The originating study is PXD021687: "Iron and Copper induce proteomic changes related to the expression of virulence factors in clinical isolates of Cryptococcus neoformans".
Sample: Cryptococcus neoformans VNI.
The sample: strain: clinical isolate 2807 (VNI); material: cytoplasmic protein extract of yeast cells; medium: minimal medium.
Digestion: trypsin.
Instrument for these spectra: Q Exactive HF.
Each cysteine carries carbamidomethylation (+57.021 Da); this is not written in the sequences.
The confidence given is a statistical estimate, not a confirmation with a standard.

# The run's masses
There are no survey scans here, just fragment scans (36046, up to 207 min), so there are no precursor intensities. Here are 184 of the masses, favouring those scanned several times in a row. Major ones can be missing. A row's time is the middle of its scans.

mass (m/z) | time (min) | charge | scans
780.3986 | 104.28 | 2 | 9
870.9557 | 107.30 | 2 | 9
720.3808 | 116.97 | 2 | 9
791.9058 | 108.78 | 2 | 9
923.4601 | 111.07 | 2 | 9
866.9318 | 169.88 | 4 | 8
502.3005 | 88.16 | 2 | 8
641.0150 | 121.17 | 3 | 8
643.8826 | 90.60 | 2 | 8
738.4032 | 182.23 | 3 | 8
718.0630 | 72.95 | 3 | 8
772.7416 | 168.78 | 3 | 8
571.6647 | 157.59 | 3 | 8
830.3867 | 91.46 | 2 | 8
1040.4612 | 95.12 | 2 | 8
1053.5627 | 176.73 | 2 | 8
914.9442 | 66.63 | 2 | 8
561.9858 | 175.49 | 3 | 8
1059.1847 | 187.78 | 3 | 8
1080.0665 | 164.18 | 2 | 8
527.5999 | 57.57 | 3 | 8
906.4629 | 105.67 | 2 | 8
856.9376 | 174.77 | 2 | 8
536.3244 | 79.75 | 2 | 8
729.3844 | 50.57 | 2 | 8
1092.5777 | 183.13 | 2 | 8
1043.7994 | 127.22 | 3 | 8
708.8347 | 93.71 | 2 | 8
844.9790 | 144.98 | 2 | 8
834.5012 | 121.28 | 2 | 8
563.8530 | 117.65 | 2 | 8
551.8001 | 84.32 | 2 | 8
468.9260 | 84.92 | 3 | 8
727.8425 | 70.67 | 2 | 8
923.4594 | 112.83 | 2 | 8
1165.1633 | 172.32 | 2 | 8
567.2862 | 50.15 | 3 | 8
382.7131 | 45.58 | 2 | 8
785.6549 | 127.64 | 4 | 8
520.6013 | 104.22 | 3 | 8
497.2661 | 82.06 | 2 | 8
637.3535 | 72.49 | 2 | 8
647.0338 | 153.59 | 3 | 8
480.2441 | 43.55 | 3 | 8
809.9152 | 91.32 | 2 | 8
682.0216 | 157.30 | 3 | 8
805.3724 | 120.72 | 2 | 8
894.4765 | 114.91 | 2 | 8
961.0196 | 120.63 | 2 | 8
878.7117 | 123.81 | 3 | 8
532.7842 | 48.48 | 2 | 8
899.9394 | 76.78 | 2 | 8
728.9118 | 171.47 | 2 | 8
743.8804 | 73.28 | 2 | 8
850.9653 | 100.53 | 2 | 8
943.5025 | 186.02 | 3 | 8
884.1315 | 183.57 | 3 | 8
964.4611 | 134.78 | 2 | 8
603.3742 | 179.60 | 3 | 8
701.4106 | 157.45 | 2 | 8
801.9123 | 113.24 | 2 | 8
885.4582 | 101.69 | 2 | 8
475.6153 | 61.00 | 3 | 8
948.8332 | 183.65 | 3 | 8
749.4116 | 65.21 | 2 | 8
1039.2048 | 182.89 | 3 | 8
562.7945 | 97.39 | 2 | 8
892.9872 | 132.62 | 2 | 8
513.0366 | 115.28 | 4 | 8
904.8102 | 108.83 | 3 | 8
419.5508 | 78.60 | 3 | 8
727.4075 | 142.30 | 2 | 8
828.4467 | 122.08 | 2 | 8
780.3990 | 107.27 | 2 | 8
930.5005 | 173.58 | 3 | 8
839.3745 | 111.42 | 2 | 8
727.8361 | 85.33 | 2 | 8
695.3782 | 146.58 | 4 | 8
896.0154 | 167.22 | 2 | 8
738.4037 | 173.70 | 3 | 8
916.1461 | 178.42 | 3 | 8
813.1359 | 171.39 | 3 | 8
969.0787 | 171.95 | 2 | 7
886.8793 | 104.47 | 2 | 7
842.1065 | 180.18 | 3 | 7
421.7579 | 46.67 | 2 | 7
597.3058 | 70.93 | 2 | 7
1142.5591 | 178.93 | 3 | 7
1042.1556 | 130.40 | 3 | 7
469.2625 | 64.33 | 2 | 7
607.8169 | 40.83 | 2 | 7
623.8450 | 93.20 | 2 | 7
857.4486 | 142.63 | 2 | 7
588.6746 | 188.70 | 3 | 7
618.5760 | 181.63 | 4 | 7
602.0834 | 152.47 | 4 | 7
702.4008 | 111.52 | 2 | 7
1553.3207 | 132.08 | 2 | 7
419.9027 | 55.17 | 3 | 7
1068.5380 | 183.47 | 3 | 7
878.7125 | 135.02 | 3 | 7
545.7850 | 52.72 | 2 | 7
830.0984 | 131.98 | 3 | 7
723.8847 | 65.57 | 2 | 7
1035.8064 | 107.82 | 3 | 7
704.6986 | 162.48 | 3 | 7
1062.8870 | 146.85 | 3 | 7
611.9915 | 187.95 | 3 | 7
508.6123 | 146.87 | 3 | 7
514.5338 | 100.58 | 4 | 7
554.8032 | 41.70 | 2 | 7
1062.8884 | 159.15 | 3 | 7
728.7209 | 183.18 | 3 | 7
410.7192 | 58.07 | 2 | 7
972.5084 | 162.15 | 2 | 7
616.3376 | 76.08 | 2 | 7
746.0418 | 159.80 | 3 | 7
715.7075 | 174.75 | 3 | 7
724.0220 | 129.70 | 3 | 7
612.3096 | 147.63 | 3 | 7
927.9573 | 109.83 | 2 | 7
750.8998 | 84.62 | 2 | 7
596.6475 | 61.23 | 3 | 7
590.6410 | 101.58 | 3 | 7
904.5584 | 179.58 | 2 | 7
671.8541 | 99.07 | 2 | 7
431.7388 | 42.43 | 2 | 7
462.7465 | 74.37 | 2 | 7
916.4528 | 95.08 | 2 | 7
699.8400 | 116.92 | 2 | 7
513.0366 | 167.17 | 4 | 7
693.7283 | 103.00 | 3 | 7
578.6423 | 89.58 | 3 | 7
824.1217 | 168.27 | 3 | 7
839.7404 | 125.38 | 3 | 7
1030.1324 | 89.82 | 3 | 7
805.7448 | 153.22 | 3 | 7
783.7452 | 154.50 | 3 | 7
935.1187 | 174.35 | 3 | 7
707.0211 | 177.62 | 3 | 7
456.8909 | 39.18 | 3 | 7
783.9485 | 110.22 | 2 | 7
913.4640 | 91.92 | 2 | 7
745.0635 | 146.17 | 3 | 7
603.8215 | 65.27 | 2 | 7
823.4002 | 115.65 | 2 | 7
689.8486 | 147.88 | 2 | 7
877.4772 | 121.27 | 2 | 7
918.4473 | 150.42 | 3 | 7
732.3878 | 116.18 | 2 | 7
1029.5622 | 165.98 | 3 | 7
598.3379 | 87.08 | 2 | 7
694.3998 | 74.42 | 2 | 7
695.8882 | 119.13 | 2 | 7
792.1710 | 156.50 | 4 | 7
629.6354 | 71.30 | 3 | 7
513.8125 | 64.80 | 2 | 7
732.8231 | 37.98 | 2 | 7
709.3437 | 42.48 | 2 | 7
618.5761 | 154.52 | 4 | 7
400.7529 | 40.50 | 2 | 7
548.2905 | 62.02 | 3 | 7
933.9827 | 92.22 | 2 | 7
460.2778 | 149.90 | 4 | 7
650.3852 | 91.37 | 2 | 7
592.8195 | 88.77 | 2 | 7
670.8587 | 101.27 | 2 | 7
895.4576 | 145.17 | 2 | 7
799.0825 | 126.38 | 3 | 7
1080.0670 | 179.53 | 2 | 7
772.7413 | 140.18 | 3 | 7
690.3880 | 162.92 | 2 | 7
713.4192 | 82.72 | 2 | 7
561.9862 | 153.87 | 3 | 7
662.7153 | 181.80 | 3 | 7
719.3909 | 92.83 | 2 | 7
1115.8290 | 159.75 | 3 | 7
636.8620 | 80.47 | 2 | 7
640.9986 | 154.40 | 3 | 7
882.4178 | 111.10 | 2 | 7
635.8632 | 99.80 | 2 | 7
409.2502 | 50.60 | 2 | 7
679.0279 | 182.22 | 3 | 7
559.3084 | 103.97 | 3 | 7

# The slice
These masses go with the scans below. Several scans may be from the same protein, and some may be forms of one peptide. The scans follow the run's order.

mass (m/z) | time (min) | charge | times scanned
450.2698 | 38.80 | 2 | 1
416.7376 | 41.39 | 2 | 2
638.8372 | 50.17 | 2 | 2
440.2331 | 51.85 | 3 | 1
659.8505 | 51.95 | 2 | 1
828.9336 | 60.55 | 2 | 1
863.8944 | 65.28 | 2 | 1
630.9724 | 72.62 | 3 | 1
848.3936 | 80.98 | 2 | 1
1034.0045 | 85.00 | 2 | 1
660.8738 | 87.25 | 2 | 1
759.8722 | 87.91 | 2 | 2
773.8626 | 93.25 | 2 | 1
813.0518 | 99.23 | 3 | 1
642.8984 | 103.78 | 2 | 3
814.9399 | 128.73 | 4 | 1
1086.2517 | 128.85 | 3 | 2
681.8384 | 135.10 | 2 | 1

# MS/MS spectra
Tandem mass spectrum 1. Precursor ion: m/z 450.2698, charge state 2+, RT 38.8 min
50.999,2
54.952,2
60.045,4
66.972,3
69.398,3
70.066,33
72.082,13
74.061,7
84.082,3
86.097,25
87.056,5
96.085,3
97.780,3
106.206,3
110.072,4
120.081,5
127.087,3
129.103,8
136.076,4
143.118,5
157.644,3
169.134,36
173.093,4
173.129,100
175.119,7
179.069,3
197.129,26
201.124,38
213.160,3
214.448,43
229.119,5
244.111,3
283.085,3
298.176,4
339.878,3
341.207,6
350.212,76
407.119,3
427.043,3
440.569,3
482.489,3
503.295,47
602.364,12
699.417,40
Proposed sequence: SIPVTVQR
Match confidence: 45%
Protein: Hydrolase (CNAG_02920, J9VH88), if the peptide is right
Matched peaks:
m/z 175.119: y1
m/z 503.295: y4
m/z 602.364: y5
m/z 699.417: y6
m/z 350.212: y6 2+
m/z 201.124: b2
m/z 298.176: b3
m/z 341.207: y6-H2O 2+
m/z 60.045: a1
m/z 173.129: a2
m/z 169.134: internal-PV-CO
m/z 197.129: internal-PV
m/z 70.066: imm P
m/z 72.082: imm V
m/z 74.061: imm T
m/z 86.097: imm L/I

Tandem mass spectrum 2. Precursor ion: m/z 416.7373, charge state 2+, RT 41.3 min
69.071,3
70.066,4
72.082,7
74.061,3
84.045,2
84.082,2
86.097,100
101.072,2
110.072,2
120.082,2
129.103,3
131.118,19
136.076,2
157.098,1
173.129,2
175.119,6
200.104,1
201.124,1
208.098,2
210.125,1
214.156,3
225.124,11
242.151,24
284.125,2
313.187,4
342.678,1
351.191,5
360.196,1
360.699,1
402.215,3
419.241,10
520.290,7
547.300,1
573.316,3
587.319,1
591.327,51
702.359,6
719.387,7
Proposed sequence: IQATPFR
Match confidence: 99%
Protein: Hydrolase (CNAG_02920, J9VH88)
Matched peaks:
m/z 175.119: y1
m/z 419.241: y3
m/z 520.290: y4
m/z 591.327: y5
m/z 719.387: y6
m/z 360.196: y6 2+
m/z 242.151: b2
m/z 313.187: b3
m/z 402.215: y3-NH3
m/z 573.316: y5-H2O
m/z 702.359: y6-NH3
m/z 351.191: y6-H2O 2+
m/z 225.124: b2-NH3
m/z 214.156: a2
m/z 200.104: internal-QA
m/z 70.066: imm P
m/z 74.061: imm T
m/z 84.045: imm Q-NH3
m/z 86.097: imm L/I
m/z 101.072: imm Q
m/z 120.082: imm F

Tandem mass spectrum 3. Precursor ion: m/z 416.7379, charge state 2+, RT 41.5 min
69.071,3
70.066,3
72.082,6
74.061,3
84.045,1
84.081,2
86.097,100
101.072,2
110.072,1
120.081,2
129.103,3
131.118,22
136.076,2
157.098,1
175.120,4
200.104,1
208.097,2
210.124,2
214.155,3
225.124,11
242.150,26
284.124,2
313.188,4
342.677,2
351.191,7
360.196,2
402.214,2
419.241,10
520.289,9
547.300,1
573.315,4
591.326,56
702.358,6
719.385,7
Same precursor as scan 2 and at about the same time. Recurring here: scan 2's b2, b3, y1, y3, y4, y5, y6 and y6 2+.
Proposed sequence: IQATPFR
Match confidence: 99%
Protein: Hydrolase (CNAG_02920, J9VH88)
Matched peaks:
m/z 175.120: y1
m/z 419.241: y3
m/z 520.289: y4
m/z 591.326: y5
m/z 719.385: y6
m/z 360.196: y6 2+
m/z 242.150: b2
m/z 313.188: b3
m/z 402.214: y3-NH3
m/z 573.315: y5-H2O
m/z 702.358: y6-NH3
m/z 351.191: y6-H2O 2+
m/z 225.124: b2-NH3
m/z 214.155: a2
m/z 200.104: internal-QA
m/z 70.066: imm P
m/z 74.061: imm T
m/z 84.045: imm Q-NH3
m/z 86.097: imm L/I
m/z 101.072: imm Q
m/z 120.081: imm F

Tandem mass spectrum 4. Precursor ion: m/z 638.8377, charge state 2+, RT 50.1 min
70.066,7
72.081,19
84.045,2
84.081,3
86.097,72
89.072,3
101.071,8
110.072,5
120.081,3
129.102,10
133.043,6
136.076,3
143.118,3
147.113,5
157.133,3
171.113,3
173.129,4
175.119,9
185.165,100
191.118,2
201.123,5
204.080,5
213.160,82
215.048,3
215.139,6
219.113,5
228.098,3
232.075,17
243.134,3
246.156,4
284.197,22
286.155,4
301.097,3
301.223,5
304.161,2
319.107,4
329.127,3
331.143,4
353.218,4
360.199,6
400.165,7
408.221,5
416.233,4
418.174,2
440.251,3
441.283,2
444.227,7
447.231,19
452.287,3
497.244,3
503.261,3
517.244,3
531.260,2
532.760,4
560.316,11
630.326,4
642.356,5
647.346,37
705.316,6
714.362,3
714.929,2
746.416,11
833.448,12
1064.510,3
Proposed sequence: IVACSVSLSNAR
Match confidence: 99%
Protein: RNA helicase (CNAG_06585, J9VVY8)
Matched peaks:
m/z 175.119: y1
m/z 246.156: y2
m/z 360.199: y3
m/z 447.231: y4
m/z 560.316: y5
m/z 647.346: y6
m/z 746.416: y7
m/z 833.448: y8
m/z 497.244: y9 2+
m/z 1064.510: y10
m/z 532.760: y10 2+
m/z 213.160: b2
m/z 284.197: b3
m/z 444.227: b4
m/z 531.260: b5
m/z 630.326: b6
m/z 408.221: y8-H2O 2+
m/z 185.165: a2
m/z 416.233: a4
m/z 503.261: a5
m/z 143.118: internal-VA-CO
m/z 171.113: internal-VA
m/z 173.129: internal-SL-CO
m/z 201.123: internal-SL
m/z 204.080: internal-AC-CO
m/z 232.075: internal-AC
m/z 301.097: internal-ACS-H2O
m/z 319.107: internal-ACS
m/z 331.143: internal-VAC
m/z 418.174: internal-VACS
m/z 72.081: imm V
m/z 86.097: imm L/I
m/z 133.043: imm C(cam)

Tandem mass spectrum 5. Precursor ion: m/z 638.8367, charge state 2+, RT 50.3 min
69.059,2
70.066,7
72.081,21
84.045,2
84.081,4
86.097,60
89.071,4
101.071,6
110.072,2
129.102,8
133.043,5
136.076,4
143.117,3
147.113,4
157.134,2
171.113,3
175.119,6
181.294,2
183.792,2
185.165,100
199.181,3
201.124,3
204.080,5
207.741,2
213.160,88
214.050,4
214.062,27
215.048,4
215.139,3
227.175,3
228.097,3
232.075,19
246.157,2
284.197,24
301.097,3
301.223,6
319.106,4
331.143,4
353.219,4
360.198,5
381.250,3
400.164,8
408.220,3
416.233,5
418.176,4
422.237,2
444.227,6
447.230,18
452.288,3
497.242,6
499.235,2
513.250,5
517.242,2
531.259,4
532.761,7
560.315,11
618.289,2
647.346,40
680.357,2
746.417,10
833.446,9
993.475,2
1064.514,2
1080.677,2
The same precursor as scan 4 and at about the same time. Recurring here: that scan's y4, y5, y6, y7, y8, y9 2+, y10 and y10 2+.
Proposed sequence: IVACSVSLSNAR
Match confidence: 99%
Protein: RNA helicase (CNAG_06585, J9VVY8)
Matched peaks:
m/z 175.119: y1
m/z 246.157: y2
m/z 360.198: y3
m/z 447.230: y4
m/z 560.315: y5
m/z 647.346: y6
m/z 746.417: y7
m/z 833.446: y8
m/z 993.475: y9
m/z 497.242: y9 2+
m/z 1064.514: y10
m/z 532.761: y10 2+
m/z 213.160: b2
m/z 284.197: b3
m/z 444.227: b4
m/z 531.259: b5
m/z 408.220: y8-H2O 2+
m/z 513.250: b5-H2O
m/z 185.165: a2
m/z 416.233: a4
m/z 143.117: internal-VA-CO
m/z 171.113: internal-VA
m/z 201.124: internal-SL
m/z 204.080: internal-AC-CO
m/z 232.075: internal-AC
m/z 301.097: internal-ACS-H2O
m/z 319.106: internal-ACS
m/z 331.143: internal-VAC
m/z 418.176: internal-VACS
m/z 72.081: imm V
m/z 86.097: imm L/I
m/z 133.043: imm C(cam)

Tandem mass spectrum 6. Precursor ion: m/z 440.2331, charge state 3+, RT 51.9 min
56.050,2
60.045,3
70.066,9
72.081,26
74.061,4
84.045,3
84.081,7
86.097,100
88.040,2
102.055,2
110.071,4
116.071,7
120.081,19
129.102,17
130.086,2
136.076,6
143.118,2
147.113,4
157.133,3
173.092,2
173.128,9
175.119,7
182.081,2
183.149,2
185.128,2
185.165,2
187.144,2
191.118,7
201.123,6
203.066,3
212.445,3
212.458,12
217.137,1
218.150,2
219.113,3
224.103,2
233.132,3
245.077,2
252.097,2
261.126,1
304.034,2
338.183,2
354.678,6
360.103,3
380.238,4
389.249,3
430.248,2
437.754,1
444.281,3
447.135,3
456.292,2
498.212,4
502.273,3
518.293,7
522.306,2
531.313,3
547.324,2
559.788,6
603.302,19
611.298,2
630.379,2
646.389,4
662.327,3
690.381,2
Proposed sequence: LSDEDLKETLR
Match confidence: 99%
Protein: RNA helicase (CNAG_06585, J9VVY8)
Matched peaks:
m/z 175.119: y1
m/z 389.249: y3
m/z 518.293: y4
m/z 646.389: y5
m/z 380.238: y6 2+
m/z 437.754: y7 2+
m/z 502.273: y8 2+
m/z 559.788: y9 2+
m/z 603.302: y10 2+
m/z 201.123: b2
m/z 173.128: a2
m/z 203.066: internal-SD
m/z 245.077: internal-DE
m/z 360.103: internal-DED
m/z 447.135: internal-SDED
m/z 60.045: imm S
m/z 74.061: imm T
m/z 84.045: imm E-H2O
m/z 84.081: imm K-NH3
m/z 86.097: imm L/I
m/z 88.040: imm D
m/z 102.055: imm E

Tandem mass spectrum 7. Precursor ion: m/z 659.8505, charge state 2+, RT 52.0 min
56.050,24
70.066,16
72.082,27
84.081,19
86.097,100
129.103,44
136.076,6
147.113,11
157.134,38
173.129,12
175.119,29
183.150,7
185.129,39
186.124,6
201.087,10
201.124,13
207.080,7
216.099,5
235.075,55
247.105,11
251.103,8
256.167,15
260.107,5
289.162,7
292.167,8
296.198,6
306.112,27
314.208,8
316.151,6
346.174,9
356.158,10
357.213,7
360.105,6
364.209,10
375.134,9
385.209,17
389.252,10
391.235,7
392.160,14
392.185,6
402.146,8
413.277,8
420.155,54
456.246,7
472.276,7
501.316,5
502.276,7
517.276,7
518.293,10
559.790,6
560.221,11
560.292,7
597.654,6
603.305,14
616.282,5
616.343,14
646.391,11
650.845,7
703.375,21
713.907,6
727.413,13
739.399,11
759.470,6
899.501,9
The same neutral mass as scan 6, in a different charge state and at about the same time. Shared peaks include scan 6's b2, y1, y3, y4, y5, y8 2+, y9 2+ and y10 2+.
Proposed sequence: LSDEDLKETLR
Match confidence: 90%
Protein: RNA helicase (CNAG_06585, J9VVY8)
Matched peaks:
m/z 175.119: y1
m/z 389.252: y3
m/z 518.293: y4
m/z 646.391: y5
m/z 759.470: y6
m/z 502.276: y8 2+
m/z 559.790: y9 2+
m/z 603.305: y10 2+
m/z 201.124: b2
m/z 316.151: b3
m/z 560.221: b5
m/z 173.129: a2
m/z 650.845: precursor-H2O 2+
m/z 357.213: internal-DLK
m/z 360.105: internal-DED
m/z 472.276: internal-LKET
m/z 84.081: imm K-NH3
m/z 86.097: imm L/I
m/z 560.292: y9 2+ isotope
Probably co-isolated: LAAELAYGKDSKPLVENR [z=3] - b2 185.129, b3 256.167, y2 289.162, b4 385.209, y4 517.276, y6 727.413

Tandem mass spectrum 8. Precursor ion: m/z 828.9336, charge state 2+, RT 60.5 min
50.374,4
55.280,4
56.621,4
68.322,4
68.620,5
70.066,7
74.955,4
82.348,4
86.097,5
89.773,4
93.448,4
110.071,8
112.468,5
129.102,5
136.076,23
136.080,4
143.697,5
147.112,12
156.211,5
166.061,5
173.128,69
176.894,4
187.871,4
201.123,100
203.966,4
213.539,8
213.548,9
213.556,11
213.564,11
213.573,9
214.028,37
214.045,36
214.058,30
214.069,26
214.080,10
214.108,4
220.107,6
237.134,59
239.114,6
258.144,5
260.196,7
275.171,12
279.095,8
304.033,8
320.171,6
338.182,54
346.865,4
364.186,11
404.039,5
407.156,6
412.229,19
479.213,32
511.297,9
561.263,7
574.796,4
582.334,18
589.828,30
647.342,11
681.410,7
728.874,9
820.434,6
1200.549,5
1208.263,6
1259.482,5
Proposed sequence: TVYDPEGTLVAVHQK
Match confidence: 99%
Protein: Hydrolase (CNAG_02920, J9VH88)
Matched peaks:
m/z 147.112: y1
m/z 275.171: y2
m/z 412.229: y3
m/z 511.297: y4
m/z 582.334: y5
m/z 589.828: y11 2+
m/z 647.342: y12 2+
m/z 728.874: y13 2+
m/z 201.123: b2
m/z 364.186: b3
m/z 479.213: b4
m/z 129.102: y1-H2O
m/z 258.144: y2-NH3
m/z 173.128: a2
m/z 237.134: internal-VH
m/z 279.095: internal-YD
m/z 70.066: imm P
m/z 86.097: imm L/I
m/z 110.071: imm H
m/z 136.076: imm Y

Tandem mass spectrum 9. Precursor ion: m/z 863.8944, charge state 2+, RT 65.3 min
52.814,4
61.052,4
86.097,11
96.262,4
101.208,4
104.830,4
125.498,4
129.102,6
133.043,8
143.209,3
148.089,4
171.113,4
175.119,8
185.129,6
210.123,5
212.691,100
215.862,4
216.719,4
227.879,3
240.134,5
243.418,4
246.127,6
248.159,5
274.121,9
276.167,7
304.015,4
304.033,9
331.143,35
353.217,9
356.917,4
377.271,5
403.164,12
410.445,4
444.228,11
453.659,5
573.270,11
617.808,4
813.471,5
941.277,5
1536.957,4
Proposed sequence: AVCIEPYQEM[Oxidation]VDTR
Match confidence: 90%
Protein: RNA helicase (CNAG_06585, J9VVY8)
Matched peaks:
m/z 175.119: y1
m/z 276.167: y2
m/z 171.113: b2
m/z 331.143: b3
m/z 444.228: b4
m/z 573.270: b5
m/z 403.164: internal-CIE
m/z 86.097: imm L/I
m/z 133.043: imm C(cam)

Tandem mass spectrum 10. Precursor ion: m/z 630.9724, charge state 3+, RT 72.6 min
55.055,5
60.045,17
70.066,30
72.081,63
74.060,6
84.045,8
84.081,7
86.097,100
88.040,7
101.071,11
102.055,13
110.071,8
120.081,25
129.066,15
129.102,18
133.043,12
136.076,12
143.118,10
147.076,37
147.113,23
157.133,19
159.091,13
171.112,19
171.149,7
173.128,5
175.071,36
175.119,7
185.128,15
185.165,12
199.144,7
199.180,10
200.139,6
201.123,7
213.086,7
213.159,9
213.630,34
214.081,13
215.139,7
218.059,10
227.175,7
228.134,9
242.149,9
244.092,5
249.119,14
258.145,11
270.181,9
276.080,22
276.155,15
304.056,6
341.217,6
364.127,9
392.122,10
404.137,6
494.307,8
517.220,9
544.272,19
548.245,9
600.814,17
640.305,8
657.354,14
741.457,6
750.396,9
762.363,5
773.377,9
Proposed sequence: SSGCWLIGGSIPERDEK
Match confidence: 99%
Protein: Hydrolase (CNAG_02920, J9VH88)
Matched peaks:
m/z 147.113: y1
m/z 74.060: y1 2+
m/z 276.155: y2
m/z 773.377: y6
m/z 544.272: y10 2+
m/z 600.814: y11 2+
m/z 657.354: y12 2+
m/z 750.396: y13 2+
m/z 175.071: b2
m/z 392.122: b4
m/z 129.102: y1-H2O
m/z 258.145: y2-H2O
m/z 214.081: b3-H2O
m/z 60.045: a1
m/z 147.076: a2
m/z 364.127: a4
m/z 143.118: internal-IG-CO
m/z 171.112: internal-IG
m/z 173.128: internal-SI-CO
m/z 199.180: internal-LI-CO
m/z 201.123: internal-SI
m/z 218.059: internal-GC
m/z 227.175: internal-LI
m/z 228.134: internal-IGG
m/z 341.217: internal-LIGG
m/z 404.137: internal-GCW
m/z 517.220: internal-GCWL
m/z 70.066: imm P
m/z 84.045: imm E-H2O
m/z 84.081: imm K-NH3
m/z 86.097: imm L/I
m/z 88.040: imm D
m/z 102.055: imm E
m/z 133.043: imm C(cam)
m/z 159.091: imm W

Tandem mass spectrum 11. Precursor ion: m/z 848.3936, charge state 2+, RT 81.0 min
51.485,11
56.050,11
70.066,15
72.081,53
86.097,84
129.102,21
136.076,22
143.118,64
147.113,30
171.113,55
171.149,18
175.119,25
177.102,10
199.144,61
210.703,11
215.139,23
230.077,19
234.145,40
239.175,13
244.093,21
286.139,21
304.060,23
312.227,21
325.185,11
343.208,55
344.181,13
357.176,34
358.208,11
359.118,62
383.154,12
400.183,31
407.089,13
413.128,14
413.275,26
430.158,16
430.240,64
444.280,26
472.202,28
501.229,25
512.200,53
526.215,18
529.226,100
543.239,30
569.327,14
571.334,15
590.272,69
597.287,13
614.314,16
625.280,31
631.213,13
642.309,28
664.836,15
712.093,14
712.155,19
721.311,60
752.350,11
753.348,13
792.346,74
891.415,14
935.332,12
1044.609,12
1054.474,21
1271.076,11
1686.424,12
Proposed sequence: AVDNEIYVAMCSPAR
Match confidence: 99%
Protein: Hydrolase (CNAG_02920, J9VH88)
Matched peaks:
m/z 175.119: y1
m/z 343.208: y3
m/z 430.240: y4
m/z 590.272: y5
m/z 721.311: y6
m/z 792.346: y7
m/z 891.415: y8
m/z 1054.474: y9
m/z 171.113: b2
m/z 286.139: b3
m/z 400.183: b4
m/z 529.226: b5
m/z 642.309: b6
m/z 383.154: b4-NH3
m/z 512.200: b5-NH3
m/z 625.280: b6-NH3
m/z 143.118: a2
m/z 501.229: a5
m/z 614.314: a6
m/z 230.077: internal-DN
m/z 244.093: internal-NE
m/z 357.176: internal-NEI
m/z 359.118: internal-DNE
m/z 472.202: internal-DNEI
m/z 70.066: imm P
m/z 72.081: imm V
m/z 86.097: imm L/I
m/z 136.076: imm Y

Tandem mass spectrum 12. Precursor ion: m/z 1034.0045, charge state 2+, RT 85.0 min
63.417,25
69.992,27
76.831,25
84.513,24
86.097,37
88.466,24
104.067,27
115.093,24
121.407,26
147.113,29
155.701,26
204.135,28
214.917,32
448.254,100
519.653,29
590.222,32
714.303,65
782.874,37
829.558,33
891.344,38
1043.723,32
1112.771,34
Proposed sequence: ESDTLTGGSHLTTFTAPFGK
Match confidence: 60%
Protein: Hydrolase (CNAG_02920, J9VH88), if the peptide is right
Matched peaks:
m/z 147.113: y1
m/z 204.135: y2
m/z 448.254: y4
m/z 86.097: imm L/I

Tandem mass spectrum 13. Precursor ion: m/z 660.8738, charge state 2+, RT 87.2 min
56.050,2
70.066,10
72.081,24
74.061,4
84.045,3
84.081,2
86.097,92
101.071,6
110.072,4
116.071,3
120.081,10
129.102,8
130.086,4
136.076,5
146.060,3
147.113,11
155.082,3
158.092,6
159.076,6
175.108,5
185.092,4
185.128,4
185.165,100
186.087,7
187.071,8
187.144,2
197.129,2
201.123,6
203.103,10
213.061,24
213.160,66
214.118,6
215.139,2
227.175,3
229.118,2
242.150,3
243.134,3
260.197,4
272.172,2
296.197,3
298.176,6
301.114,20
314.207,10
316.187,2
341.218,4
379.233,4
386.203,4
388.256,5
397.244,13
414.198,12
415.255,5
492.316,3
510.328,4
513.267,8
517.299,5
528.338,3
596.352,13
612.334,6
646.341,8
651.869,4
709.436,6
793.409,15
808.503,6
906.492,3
Proposed sequence: IVTTLFEEGAIK
Match confidence: 99%
Protein: RNA helicase (CNAG_06585, J9VVY8)
Matched peaks:
m/z 147.113: y1
m/z 260.197: y2
m/z 388.256: y4
m/z 517.299: y5
m/z 646.341: y6
m/z 793.409: y7
m/z 906.492: y8
m/z 213.160: b2
m/z 314.207: b3
m/z 415.255: b4
m/z 528.338: b5
m/z 129.102: y1-H2O
m/z 130.086: y1-NH3
m/z 296.197: b3-H2O
m/z 397.244: b4-H2O
m/z 510.328: b5-H2O
m/z 185.165: a2
m/z 651.869: precursor-H2O 2+
m/z 159.076: internal-EG-CO
m/z 175.108: internal-TT-CO
m/z 185.092: internal-TT-H2O
m/z 185.128: internal-AI
m/z 187.071: internal-EG
m/z 187.144: internal-TL-CO
m/z 197.129: internal-TL-H2O
m/z 201.123: internal-VT
m/z 203.103: internal-TT
m/z 215.139: internal-TL
m/z 242.150: internal-GAI
m/z 298.176: internal-TTL-H2O
m/z 316.187: internal-TTL
m/z 72.081: imm V
m/z 74.061: imm T
m/z 84.045: imm E-H2O
m/z 84.081: imm K-NH3
m/z 86.097: imm L/I
m/z 120.081: imm F

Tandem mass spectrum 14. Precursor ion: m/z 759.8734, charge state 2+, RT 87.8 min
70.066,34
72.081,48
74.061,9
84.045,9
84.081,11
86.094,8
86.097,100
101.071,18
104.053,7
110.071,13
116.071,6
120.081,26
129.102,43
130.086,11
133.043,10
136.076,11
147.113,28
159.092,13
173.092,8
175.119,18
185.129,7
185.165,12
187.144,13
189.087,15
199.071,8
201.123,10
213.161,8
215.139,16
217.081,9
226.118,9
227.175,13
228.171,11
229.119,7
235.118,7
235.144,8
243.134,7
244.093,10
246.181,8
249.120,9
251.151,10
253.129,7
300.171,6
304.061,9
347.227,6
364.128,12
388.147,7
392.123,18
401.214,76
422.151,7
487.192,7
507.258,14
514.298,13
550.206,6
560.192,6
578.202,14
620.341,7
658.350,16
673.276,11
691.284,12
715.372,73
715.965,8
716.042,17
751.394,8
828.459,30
Proposed sequence: SSGCWLIGGSIPER
Match confidence: 99%
Protein: Hydrolase (CNAG_02920, J9VH88)
Matched peaks:
m/z 175.119: y1
m/z 401.214: y3
m/z 514.298: y4
m/z 658.350: y6
m/z 715.372: y7
m/z 828.459: y8
m/z 392.123: b4
m/z 578.202: b5
m/z 691.284: b6
m/z 560.192: b5-H2O
m/z 673.276: b6-H2O
m/z 364.128: a4
m/z 550.206: a5
m/z 201.123: internal-SI
m/z 227.175: internal-LI
m/z 300.171: internal-WL
m/z 70.066: imm P
m/z 84.045: imm E-H2O
m/z 86.097: imm L/I
m/z 133.043: imm C(cam)
m/z 159.092: imm W

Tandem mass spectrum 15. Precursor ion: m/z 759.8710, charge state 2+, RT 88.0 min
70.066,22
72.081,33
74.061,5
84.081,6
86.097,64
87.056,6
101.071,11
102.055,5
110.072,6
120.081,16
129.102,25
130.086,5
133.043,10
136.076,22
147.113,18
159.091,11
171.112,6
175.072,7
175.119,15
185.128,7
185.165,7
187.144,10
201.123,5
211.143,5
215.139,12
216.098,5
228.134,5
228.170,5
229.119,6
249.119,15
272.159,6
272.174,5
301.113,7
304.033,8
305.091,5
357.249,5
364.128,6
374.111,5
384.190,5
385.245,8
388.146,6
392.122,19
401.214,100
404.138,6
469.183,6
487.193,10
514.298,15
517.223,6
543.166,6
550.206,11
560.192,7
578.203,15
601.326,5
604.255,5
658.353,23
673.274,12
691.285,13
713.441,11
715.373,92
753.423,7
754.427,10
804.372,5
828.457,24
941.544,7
Same precursor as scan 14 and at about the same time. Recurring here: that scan's b5, b6, y1, y3, y4, y6, y7 and y8.
Proposed sequence: SSGCWLIGGSIPER
Match confidence: 99%
Protein: Hydrolase (CNAG_02920, J9VH88)
Matched peaks:
m/z 175.119: y1
m/z 401.214: y3
m/z 514.298: y4
m/z 601.326: y5
m/z 658.353: y6
m/z 715.373: y7
m/z 828.457: y8
m/z 941.544: y9
m/z 175.072: b2
m/z 392.122: b4
m/z 578.203: b5
m/z 691.285: b6
m/z 804.372: b7
m/z 384.190: y3-NH3
m/z 374.111: b4-H2O
m/z 560.192: b5-H2O
m/z 673.274: b6-H2O
m/z 364.128: a4
m/z 550.206: a5
m/z 171.112: internal-IG
m/z 201.123: internal-SI
m/z 211.143: internal-IP
m/z 228.134: internal-IGG
m/z 305.091: internal-SGC
m/z 404.138: internal-GCW
m/z 517.223: internal-GCWL
m/z 70.066: imm P
m/z 86.097: imm L/I
m/z 102.055: imm E
m/z 133.043: imm C(cam)
m/z 159.091: imm W

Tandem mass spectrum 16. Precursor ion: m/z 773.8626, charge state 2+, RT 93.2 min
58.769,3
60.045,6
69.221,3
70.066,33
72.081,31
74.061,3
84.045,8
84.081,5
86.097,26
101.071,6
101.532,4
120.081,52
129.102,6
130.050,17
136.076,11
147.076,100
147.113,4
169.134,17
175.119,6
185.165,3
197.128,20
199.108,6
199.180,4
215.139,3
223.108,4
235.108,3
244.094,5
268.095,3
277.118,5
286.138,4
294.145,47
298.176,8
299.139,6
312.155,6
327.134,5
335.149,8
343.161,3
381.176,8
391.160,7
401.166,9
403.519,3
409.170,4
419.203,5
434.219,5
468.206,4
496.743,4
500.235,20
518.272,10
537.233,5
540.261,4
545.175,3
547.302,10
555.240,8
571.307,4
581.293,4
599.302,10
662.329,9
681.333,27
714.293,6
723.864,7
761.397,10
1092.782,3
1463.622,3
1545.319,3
Proposed sequence: RFDVYPDVSSSFQ
Match confidence: 99%
Protein: Hydrolase (CNAG_02920, J9VH88)
Matched peaks:
m/z 147.076: y1
m/z 294.145: y2
m/z 381.176: y3
m/z 468.206: y4
m/z 555.240: y5
m/z 419.203: b3
m/z 518.272: b4
m/z 681.333: b5
m/z 496.743: b8 2+
m/z 540.261: b9 2+
m/z 130.050: y1-NH3
m/z 277.118: y2-NH3
m/z 537.233: y5-H2O
m/z 235.108: internal-SF
m/z 312.155: internal-PDV
m/z 409.170: internal-SSSF
m/z 60.045: imm S
m/z 70.066: imm P
m/z 72.081: imm V
m/z 84.045: imm Q-NH3
m/z 101.071: imm Q
m/z 120.081: imm F
m/z 136.076: imm Y
Probably co-isolated: VPTSDVSVVDLVCR [z=2] - y1 175.119, b2 197.128, b3 298.176, y2 335.149, y3 434.219, b5 500.235, y4 547.302, b6 599.302, y5 662.329, y6 761.397

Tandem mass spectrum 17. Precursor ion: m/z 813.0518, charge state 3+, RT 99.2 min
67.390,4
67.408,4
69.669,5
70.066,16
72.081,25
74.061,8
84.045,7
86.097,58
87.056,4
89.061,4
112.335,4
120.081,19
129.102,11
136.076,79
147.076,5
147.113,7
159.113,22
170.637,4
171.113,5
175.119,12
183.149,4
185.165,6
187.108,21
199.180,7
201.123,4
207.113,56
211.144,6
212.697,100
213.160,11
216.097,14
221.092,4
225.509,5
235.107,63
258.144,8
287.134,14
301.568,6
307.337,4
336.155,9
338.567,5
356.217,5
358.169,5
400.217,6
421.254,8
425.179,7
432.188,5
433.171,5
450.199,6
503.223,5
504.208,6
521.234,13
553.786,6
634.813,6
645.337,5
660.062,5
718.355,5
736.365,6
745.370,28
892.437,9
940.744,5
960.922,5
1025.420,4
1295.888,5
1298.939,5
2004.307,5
Proposed sequence: YATNALGTGDHETPLSICDFVR
Match confidence: 90%
Protein: Translin (CNAG_05934, J9VPR1)
Matched peaks:
m/z 175.119: y1
m/z 421.254: y3
m/z 553.786: y9 2+
m/z 235.107: b2
m/z 336.155: b3
m/z 450.199: b4
m/z 521.234: b5
m/z 432.188: b4-H2O
m/z 433.171: b4-NH3
m/z 503.223: b5-H2O
m/z 504.208: b5-NH3
m/z 207.113: a2
m/z 171.113: internal-LG
m/z 183.149: internal-PL-CO
m/z 201.123: internal-LS
m/z 211.144: internal-PL
m/z 216.097: internal-TN
m/z 287.134: internal-ATN
m/z 358.169: internal-ATNA
m/z 400.217: internal-TNAL
m/z 70.066: imm P
m/z 72.081: imm V
m/z 74.061: imm T
m/z 84.045: imm E-H2O
m/z 86.097: imm L/I
m/z 87.056: imm N
m/z 120.081: imm F
m/z 136.076: imm Y

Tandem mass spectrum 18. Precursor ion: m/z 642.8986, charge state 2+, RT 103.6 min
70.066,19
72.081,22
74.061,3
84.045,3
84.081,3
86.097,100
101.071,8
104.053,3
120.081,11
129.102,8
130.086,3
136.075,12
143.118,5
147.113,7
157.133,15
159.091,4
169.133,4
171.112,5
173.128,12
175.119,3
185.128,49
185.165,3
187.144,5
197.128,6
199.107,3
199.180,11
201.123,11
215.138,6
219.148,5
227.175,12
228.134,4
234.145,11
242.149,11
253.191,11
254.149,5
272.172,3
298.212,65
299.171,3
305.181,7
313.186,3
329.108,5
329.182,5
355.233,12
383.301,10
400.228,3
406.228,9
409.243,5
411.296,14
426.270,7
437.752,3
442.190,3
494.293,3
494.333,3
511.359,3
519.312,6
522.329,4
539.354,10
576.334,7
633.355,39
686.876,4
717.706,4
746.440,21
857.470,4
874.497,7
Proposed sequence: LALLQLGGLTASK
Match confidence: 99%
Protein: Hydrolase (CNAG_02920, J9VH88)
Matched peaks:
m/z 147.113: y1
m/z 234.145: y2
m/z 305.181: y3
m/z 406.228: y4
m/z 519.312: y5
m/z 576.334: y6
m/z 633.355: y7
m/z 746.440: y8
m/z 874.497: y9
m/z 437.752: y9 2+
m/z 494.293: y10 2+
m/z 185.128: b2
m/z 298.212: b3
m/z 411.296: b4
m/z 539.354: b5
m/z 129.102: y1-H2O
m/z 130.086: y1-NH3
m/z 857.470: y9-NH3
m/z 522.329: b5-NH3
m/z 157.133: a2
m/z 383.301: a4
m/z 511.359: a5
m/z 143.118: internal-LG-CO
m/z 171.112: internal-LG
m/z 187.144: internal-LT-CO
m/z 197.128: internal-LT-H2O
m/z 199.180: internal-LL-CO
m/z 215.138: internal-LT
m/z 227.175: internal-LL
m/z 228.134: internal-LGG
m/z 242.149: internal-LQ
m/z 299.171: internal-QLG
m/z 329.182: internal-GGLT
m/z 355.233: internal-LLQ
m/z 426.270: internal-ALLQ
m/z 74.061: imm T
m/z 84.045: imm Q-NH3
m/z 84.081: imm K-NH3
m/z 86.097: imm L/I
m/z 101.071: imm Q

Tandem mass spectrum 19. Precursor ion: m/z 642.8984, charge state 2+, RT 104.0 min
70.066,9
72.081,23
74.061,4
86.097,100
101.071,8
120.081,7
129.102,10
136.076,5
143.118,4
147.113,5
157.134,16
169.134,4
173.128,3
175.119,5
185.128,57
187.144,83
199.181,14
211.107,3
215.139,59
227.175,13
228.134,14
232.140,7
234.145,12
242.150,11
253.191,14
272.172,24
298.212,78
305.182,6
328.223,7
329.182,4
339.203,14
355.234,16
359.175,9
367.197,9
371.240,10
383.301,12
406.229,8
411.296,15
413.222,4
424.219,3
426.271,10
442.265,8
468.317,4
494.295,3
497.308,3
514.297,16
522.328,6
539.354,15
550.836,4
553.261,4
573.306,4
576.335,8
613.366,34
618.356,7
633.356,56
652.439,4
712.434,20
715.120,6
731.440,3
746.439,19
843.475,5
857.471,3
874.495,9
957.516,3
The same precursor as scan 18 and at about the same time. Recurring here: that scan's y2, y3, y4, y6, y7, y8, y9 and y10 2+.
Proposed sequence: LALLQLGGLTASK
Match confidence: 99%
Protein: Hydrolase (CNAG_02920, J9VH88)
Matched peaks:
m/z 147.113: y1
m/z 234.145: y2
m/z 305.182: y3
m/z 406.229: y4
m/z 576.335: y6
m/z 633.356: y7
m/z 746.439: y8
m/z 874.495: y9
m/z 494.295: y10 2+
m/z 550.836: y11 2+
m/z 185.128: b2
m/z 298.212: b3
m/z 411.296: b4
m/z 539.354: b5
m/z 652.439: b6
m/z 129.102: y1-H2O
m/z 857.471: y9-NH3
m/z 522.328: b5-NH3
m/z 157.134: a2
m/z 383.301: a4
m/z 187.144: internal-LT-CO
m/z 199.181: internal-LL-CO
m/z 215.139: internal-LT
m/z 227.175: internal-LL
m/z 228.134: internal-LGG
m/z 242.150: internal-LQ
m/z 329.182: internal-GGLT
m/z 355.234: internal-LLQ
m/z 426.271: internal-ALLQ
m/z 468.317: internal-LLQL
m/z 74.061: imm T
m/z 86.097: imm L/I
m/z 101.071: imm Q

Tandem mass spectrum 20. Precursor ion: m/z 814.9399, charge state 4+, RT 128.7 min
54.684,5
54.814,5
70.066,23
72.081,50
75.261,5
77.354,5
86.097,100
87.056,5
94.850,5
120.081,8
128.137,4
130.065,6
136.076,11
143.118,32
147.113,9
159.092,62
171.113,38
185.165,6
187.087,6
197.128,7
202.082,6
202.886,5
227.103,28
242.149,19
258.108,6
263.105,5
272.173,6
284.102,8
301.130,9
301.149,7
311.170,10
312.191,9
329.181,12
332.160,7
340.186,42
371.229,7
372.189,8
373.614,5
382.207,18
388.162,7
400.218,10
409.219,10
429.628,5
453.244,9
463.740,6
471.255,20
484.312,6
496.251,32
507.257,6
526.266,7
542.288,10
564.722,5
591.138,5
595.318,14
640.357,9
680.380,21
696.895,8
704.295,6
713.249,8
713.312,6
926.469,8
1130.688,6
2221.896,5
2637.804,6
Proposed sequence: AVASAAASSPKPQLIVLPEIWNSPYAVSSFR
Match confidence: 90%
Protein: Hydrolase (CNAG_02920, J9VH88)
Matched peaks:
m/z 409.219: y3
m/z 496.251: y4
m/z 595.318: y5
m/z 926.469: y8
m/z 463.740: y8 2+
m/z 507.257: y9 2+
m/z 171.113: b2
m/z 242.149: b3
m/z 329.181: b4
m/z 400.218: b5
m/z 471.255: b6
m/z 542.288: b7
m/z 640.357: b14 2+
m/z 696.895: b15 2+
m/z 311.170: b4-H2O
m/z 382.207: b5-H2O
m/z 453.244: b6-H2O
m/z 143.118: a2
m/z 202.082: internal-NS
m/z 227.103: internal-PE
m/z 301.130: internal-WN
m/z 301.149: internal-ASAA
m/z 332.160: internal-PYA
m/z 340.186: internal-LPE
m/z 388.162: internal-WNS
m/z 526.266: internal-PEIW
m/z 70.066: imm P
m/z 72.081: imm V
m/z 86.097: imm L/I
m/z 87.056: imm N
m/z 120.081: imm F
m/z 136.076: imm Y
m/z 159.092: imm W

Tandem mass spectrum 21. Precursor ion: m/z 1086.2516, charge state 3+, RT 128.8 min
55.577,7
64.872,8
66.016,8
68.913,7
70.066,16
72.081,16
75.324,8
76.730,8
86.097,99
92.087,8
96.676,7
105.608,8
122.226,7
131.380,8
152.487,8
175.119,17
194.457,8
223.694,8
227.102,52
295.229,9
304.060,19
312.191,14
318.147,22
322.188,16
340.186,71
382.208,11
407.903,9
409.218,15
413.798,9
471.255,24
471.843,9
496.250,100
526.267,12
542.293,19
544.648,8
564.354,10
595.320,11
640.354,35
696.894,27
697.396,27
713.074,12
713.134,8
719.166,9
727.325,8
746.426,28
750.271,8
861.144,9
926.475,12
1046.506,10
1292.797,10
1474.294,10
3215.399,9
Same neutral mass as scan 20, in a different charge state and at about the same time. Shared peaks include scan 20's b6, b7, b14 2+, b15 2+, y3, y4, y5 and y8.
Proposed sequence: AVASAAASSPKPQLIVLPEIWNSPYAVSSFR
Match confidence: 90%
Protein: Hydrolase (CNAG_02920, J9VH88)
Matched peaks:
m/z 175.119: y1
m/z 322.188: y2
m/z 409.218: y3
m/z 496.250: y4
m/z 595.320: y5
m/z 926.475: y8
m/z 471.255: b6
m/z 542.293: b7
m/z 640.354: b14 2+
m/z 696.894: b15 2+
m/z 746.426: b16 2+
m/z 382.208: b5-H2O
m/z 227.102: internal-PE
m/z 340.186: internal-LPE
m/z 526.267: internal-PEIW
m/z 564.354: internal-PKPQL
m/z 70.066: imm P
m/z 72.081: imm V
m/z 86.097: imm L/I
m/z 697.396: b15 2+ isotope

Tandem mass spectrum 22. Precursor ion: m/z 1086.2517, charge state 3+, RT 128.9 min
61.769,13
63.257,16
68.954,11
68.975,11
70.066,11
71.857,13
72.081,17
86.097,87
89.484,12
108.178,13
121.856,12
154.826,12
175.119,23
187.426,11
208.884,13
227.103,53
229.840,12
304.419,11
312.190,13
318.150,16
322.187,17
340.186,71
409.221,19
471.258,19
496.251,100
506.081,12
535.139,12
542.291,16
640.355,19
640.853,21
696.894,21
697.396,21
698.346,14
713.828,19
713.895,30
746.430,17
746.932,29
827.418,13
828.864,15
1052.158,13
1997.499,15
The same precursor as scan 21 and at about the same time. The peaks in common include that scan's b7, b14 2+, b15 2+, b16 2+, y1, y2, y3 and y4.
Proposed sequence: AVASAAASSPKPQLIVLPEIWNSPYAVSSFR
Match confidence: 90%
Protein: Hydrolase (CNAG_02920, J9VH88)
Matched peaks:
m/z 175.119: y1
m/z 322.187: y2
m/z 409.221: y3
m/z 496.251: y4
m/z 471.258: b6
m/z 542.291: b7
m/z 640.355: b14 2+
m/z 696.894: b15 2+
m/z 746.430: b16 2+
m/z 698.346: b9-H2O
m/z 227.103: internal-PE
m/z 340.186: internal-LPE
m/z 70.066: imm P
m/z 72.081: imm V
m/z 86.097: imm L/I
m/z 640.853: b14 2+ isotope
m/z 697.396: b15 2+ isotope
m/z 746.932: b16 2+ isotope

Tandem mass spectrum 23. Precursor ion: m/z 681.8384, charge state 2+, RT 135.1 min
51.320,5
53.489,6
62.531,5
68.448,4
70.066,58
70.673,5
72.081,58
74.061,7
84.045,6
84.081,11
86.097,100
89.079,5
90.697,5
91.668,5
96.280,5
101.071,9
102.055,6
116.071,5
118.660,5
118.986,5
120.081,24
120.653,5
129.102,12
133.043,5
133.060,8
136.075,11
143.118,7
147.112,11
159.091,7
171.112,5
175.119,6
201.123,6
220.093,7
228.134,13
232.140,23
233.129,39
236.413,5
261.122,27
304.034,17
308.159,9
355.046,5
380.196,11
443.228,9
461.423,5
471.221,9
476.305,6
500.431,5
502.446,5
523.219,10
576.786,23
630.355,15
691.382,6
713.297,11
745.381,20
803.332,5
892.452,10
Proposed sequence: [Gln->pyro-Glu]-QVPYFDADVLGR
Match confidence: 99%
Protein: RNA helicase (CNAG_06585, J9VVY8)
Matched peaks:
m/z 175.119: y1
m/z 232.140: y2
m/z 630.355: y6
m/z 745.381: y7
m/z 892.452: y8
m/z 576.786: y10 2+
m/z 308.159: b3
m/z 471.221: b4
m/z 84.045: a1
m/z 443.228: a4
m/z 143.118: internal-LG-CO
m/z 171.112: internal-LG
m/z 233.129: internal-PY-CO
m/z 261.122: internal-PY
m/z 523.219: internal-PYFD
m/z 70.066: imm P
m/z 72.081: imm V
m/z 86.097: imm L/I
m/z 101.071: imm Q
m/z 120.081: imm F
m/z 136.075: imm Y

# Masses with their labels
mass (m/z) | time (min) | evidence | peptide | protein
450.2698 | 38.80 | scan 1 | SIPVTVQR (only a guess) | Hydrolase (J9VH88), if the peptide is right
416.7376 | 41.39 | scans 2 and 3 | IQATPFR | Hydrolase (J9VH88)
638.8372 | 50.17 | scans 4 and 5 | IVACSVSLSNAR | RNA helicase (J9VVY8)
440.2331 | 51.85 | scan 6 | LSDEDLKETLR | RNA helicase (J9VVY8)
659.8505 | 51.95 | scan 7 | LSDEDLKETLR | RNA helicase (J9VVY8)
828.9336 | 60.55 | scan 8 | TVYDPEGTLVAVHQK | Hydrolase (J9VH88)
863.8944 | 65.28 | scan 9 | AVCIEPYQEM[Oxidation]VDTR | RNA helicase (J9VVY8)
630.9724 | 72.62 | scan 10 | SSGCWLIGGSIPERDEK | Hydrolase (J9VH88)
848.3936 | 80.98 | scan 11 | AVDNEIYVAMCSPAR | Hydrolase (J9VH88)
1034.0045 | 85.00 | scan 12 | ESDTLTGGSHLTTFTAPFGK (uncertain) | Hydrolase (J9VH88), if the peptide is right
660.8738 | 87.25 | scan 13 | IVTTLFEEGAIK | RNA helicase (J9VVY8)
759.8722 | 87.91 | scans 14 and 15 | SSGCWLIGGSIPER | Hydrolase (J9VH88)
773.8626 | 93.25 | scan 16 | RFDVYPDVSSSFQ | Hydrolase (J9VH88)
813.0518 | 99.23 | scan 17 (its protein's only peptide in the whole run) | YATNALGTGDHETPLSICDFVR | Translin (J9VPR1) (rests on one peptide)
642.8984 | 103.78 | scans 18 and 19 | LALLQLGGLTASK | Hydrolase (J9VH88)
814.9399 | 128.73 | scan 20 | AVASAAASSPKPQLIVLPEIWNSPYAVSSFR | Hydrolase (J9VH88)
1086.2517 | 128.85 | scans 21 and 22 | AVASAAASSPKPQLIVLPEIWNSPYAVSSFR | Hydrolase (J9VH88)
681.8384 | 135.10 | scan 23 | [Gln->pyro-Glu]-QVPYFDADVLGR | RNA helicase (J9VVY8)

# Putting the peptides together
- Scans 2, 3, 8, 10, 11, 14, 15, 16, 18, 19, 20, 21 and 22: 8 peptides of Hydrolase (CNAG_02920, J9VH88). These scans cover residues 14-33, 43-73, 107-123, 132-146, 230-244 and 299-311 of its 311 residues. Scans 1 and 12 may belong here too.
- Scans 4, 5, 6, 7, 9, 13 and 23: 5 peptides of RNA helicase (CNAG_06585, J9VVY8). These scans cover residues 1382-1395, 1492-1503, 1609-1619, 1636-1647 and 1966-1977 of its 2153 residues.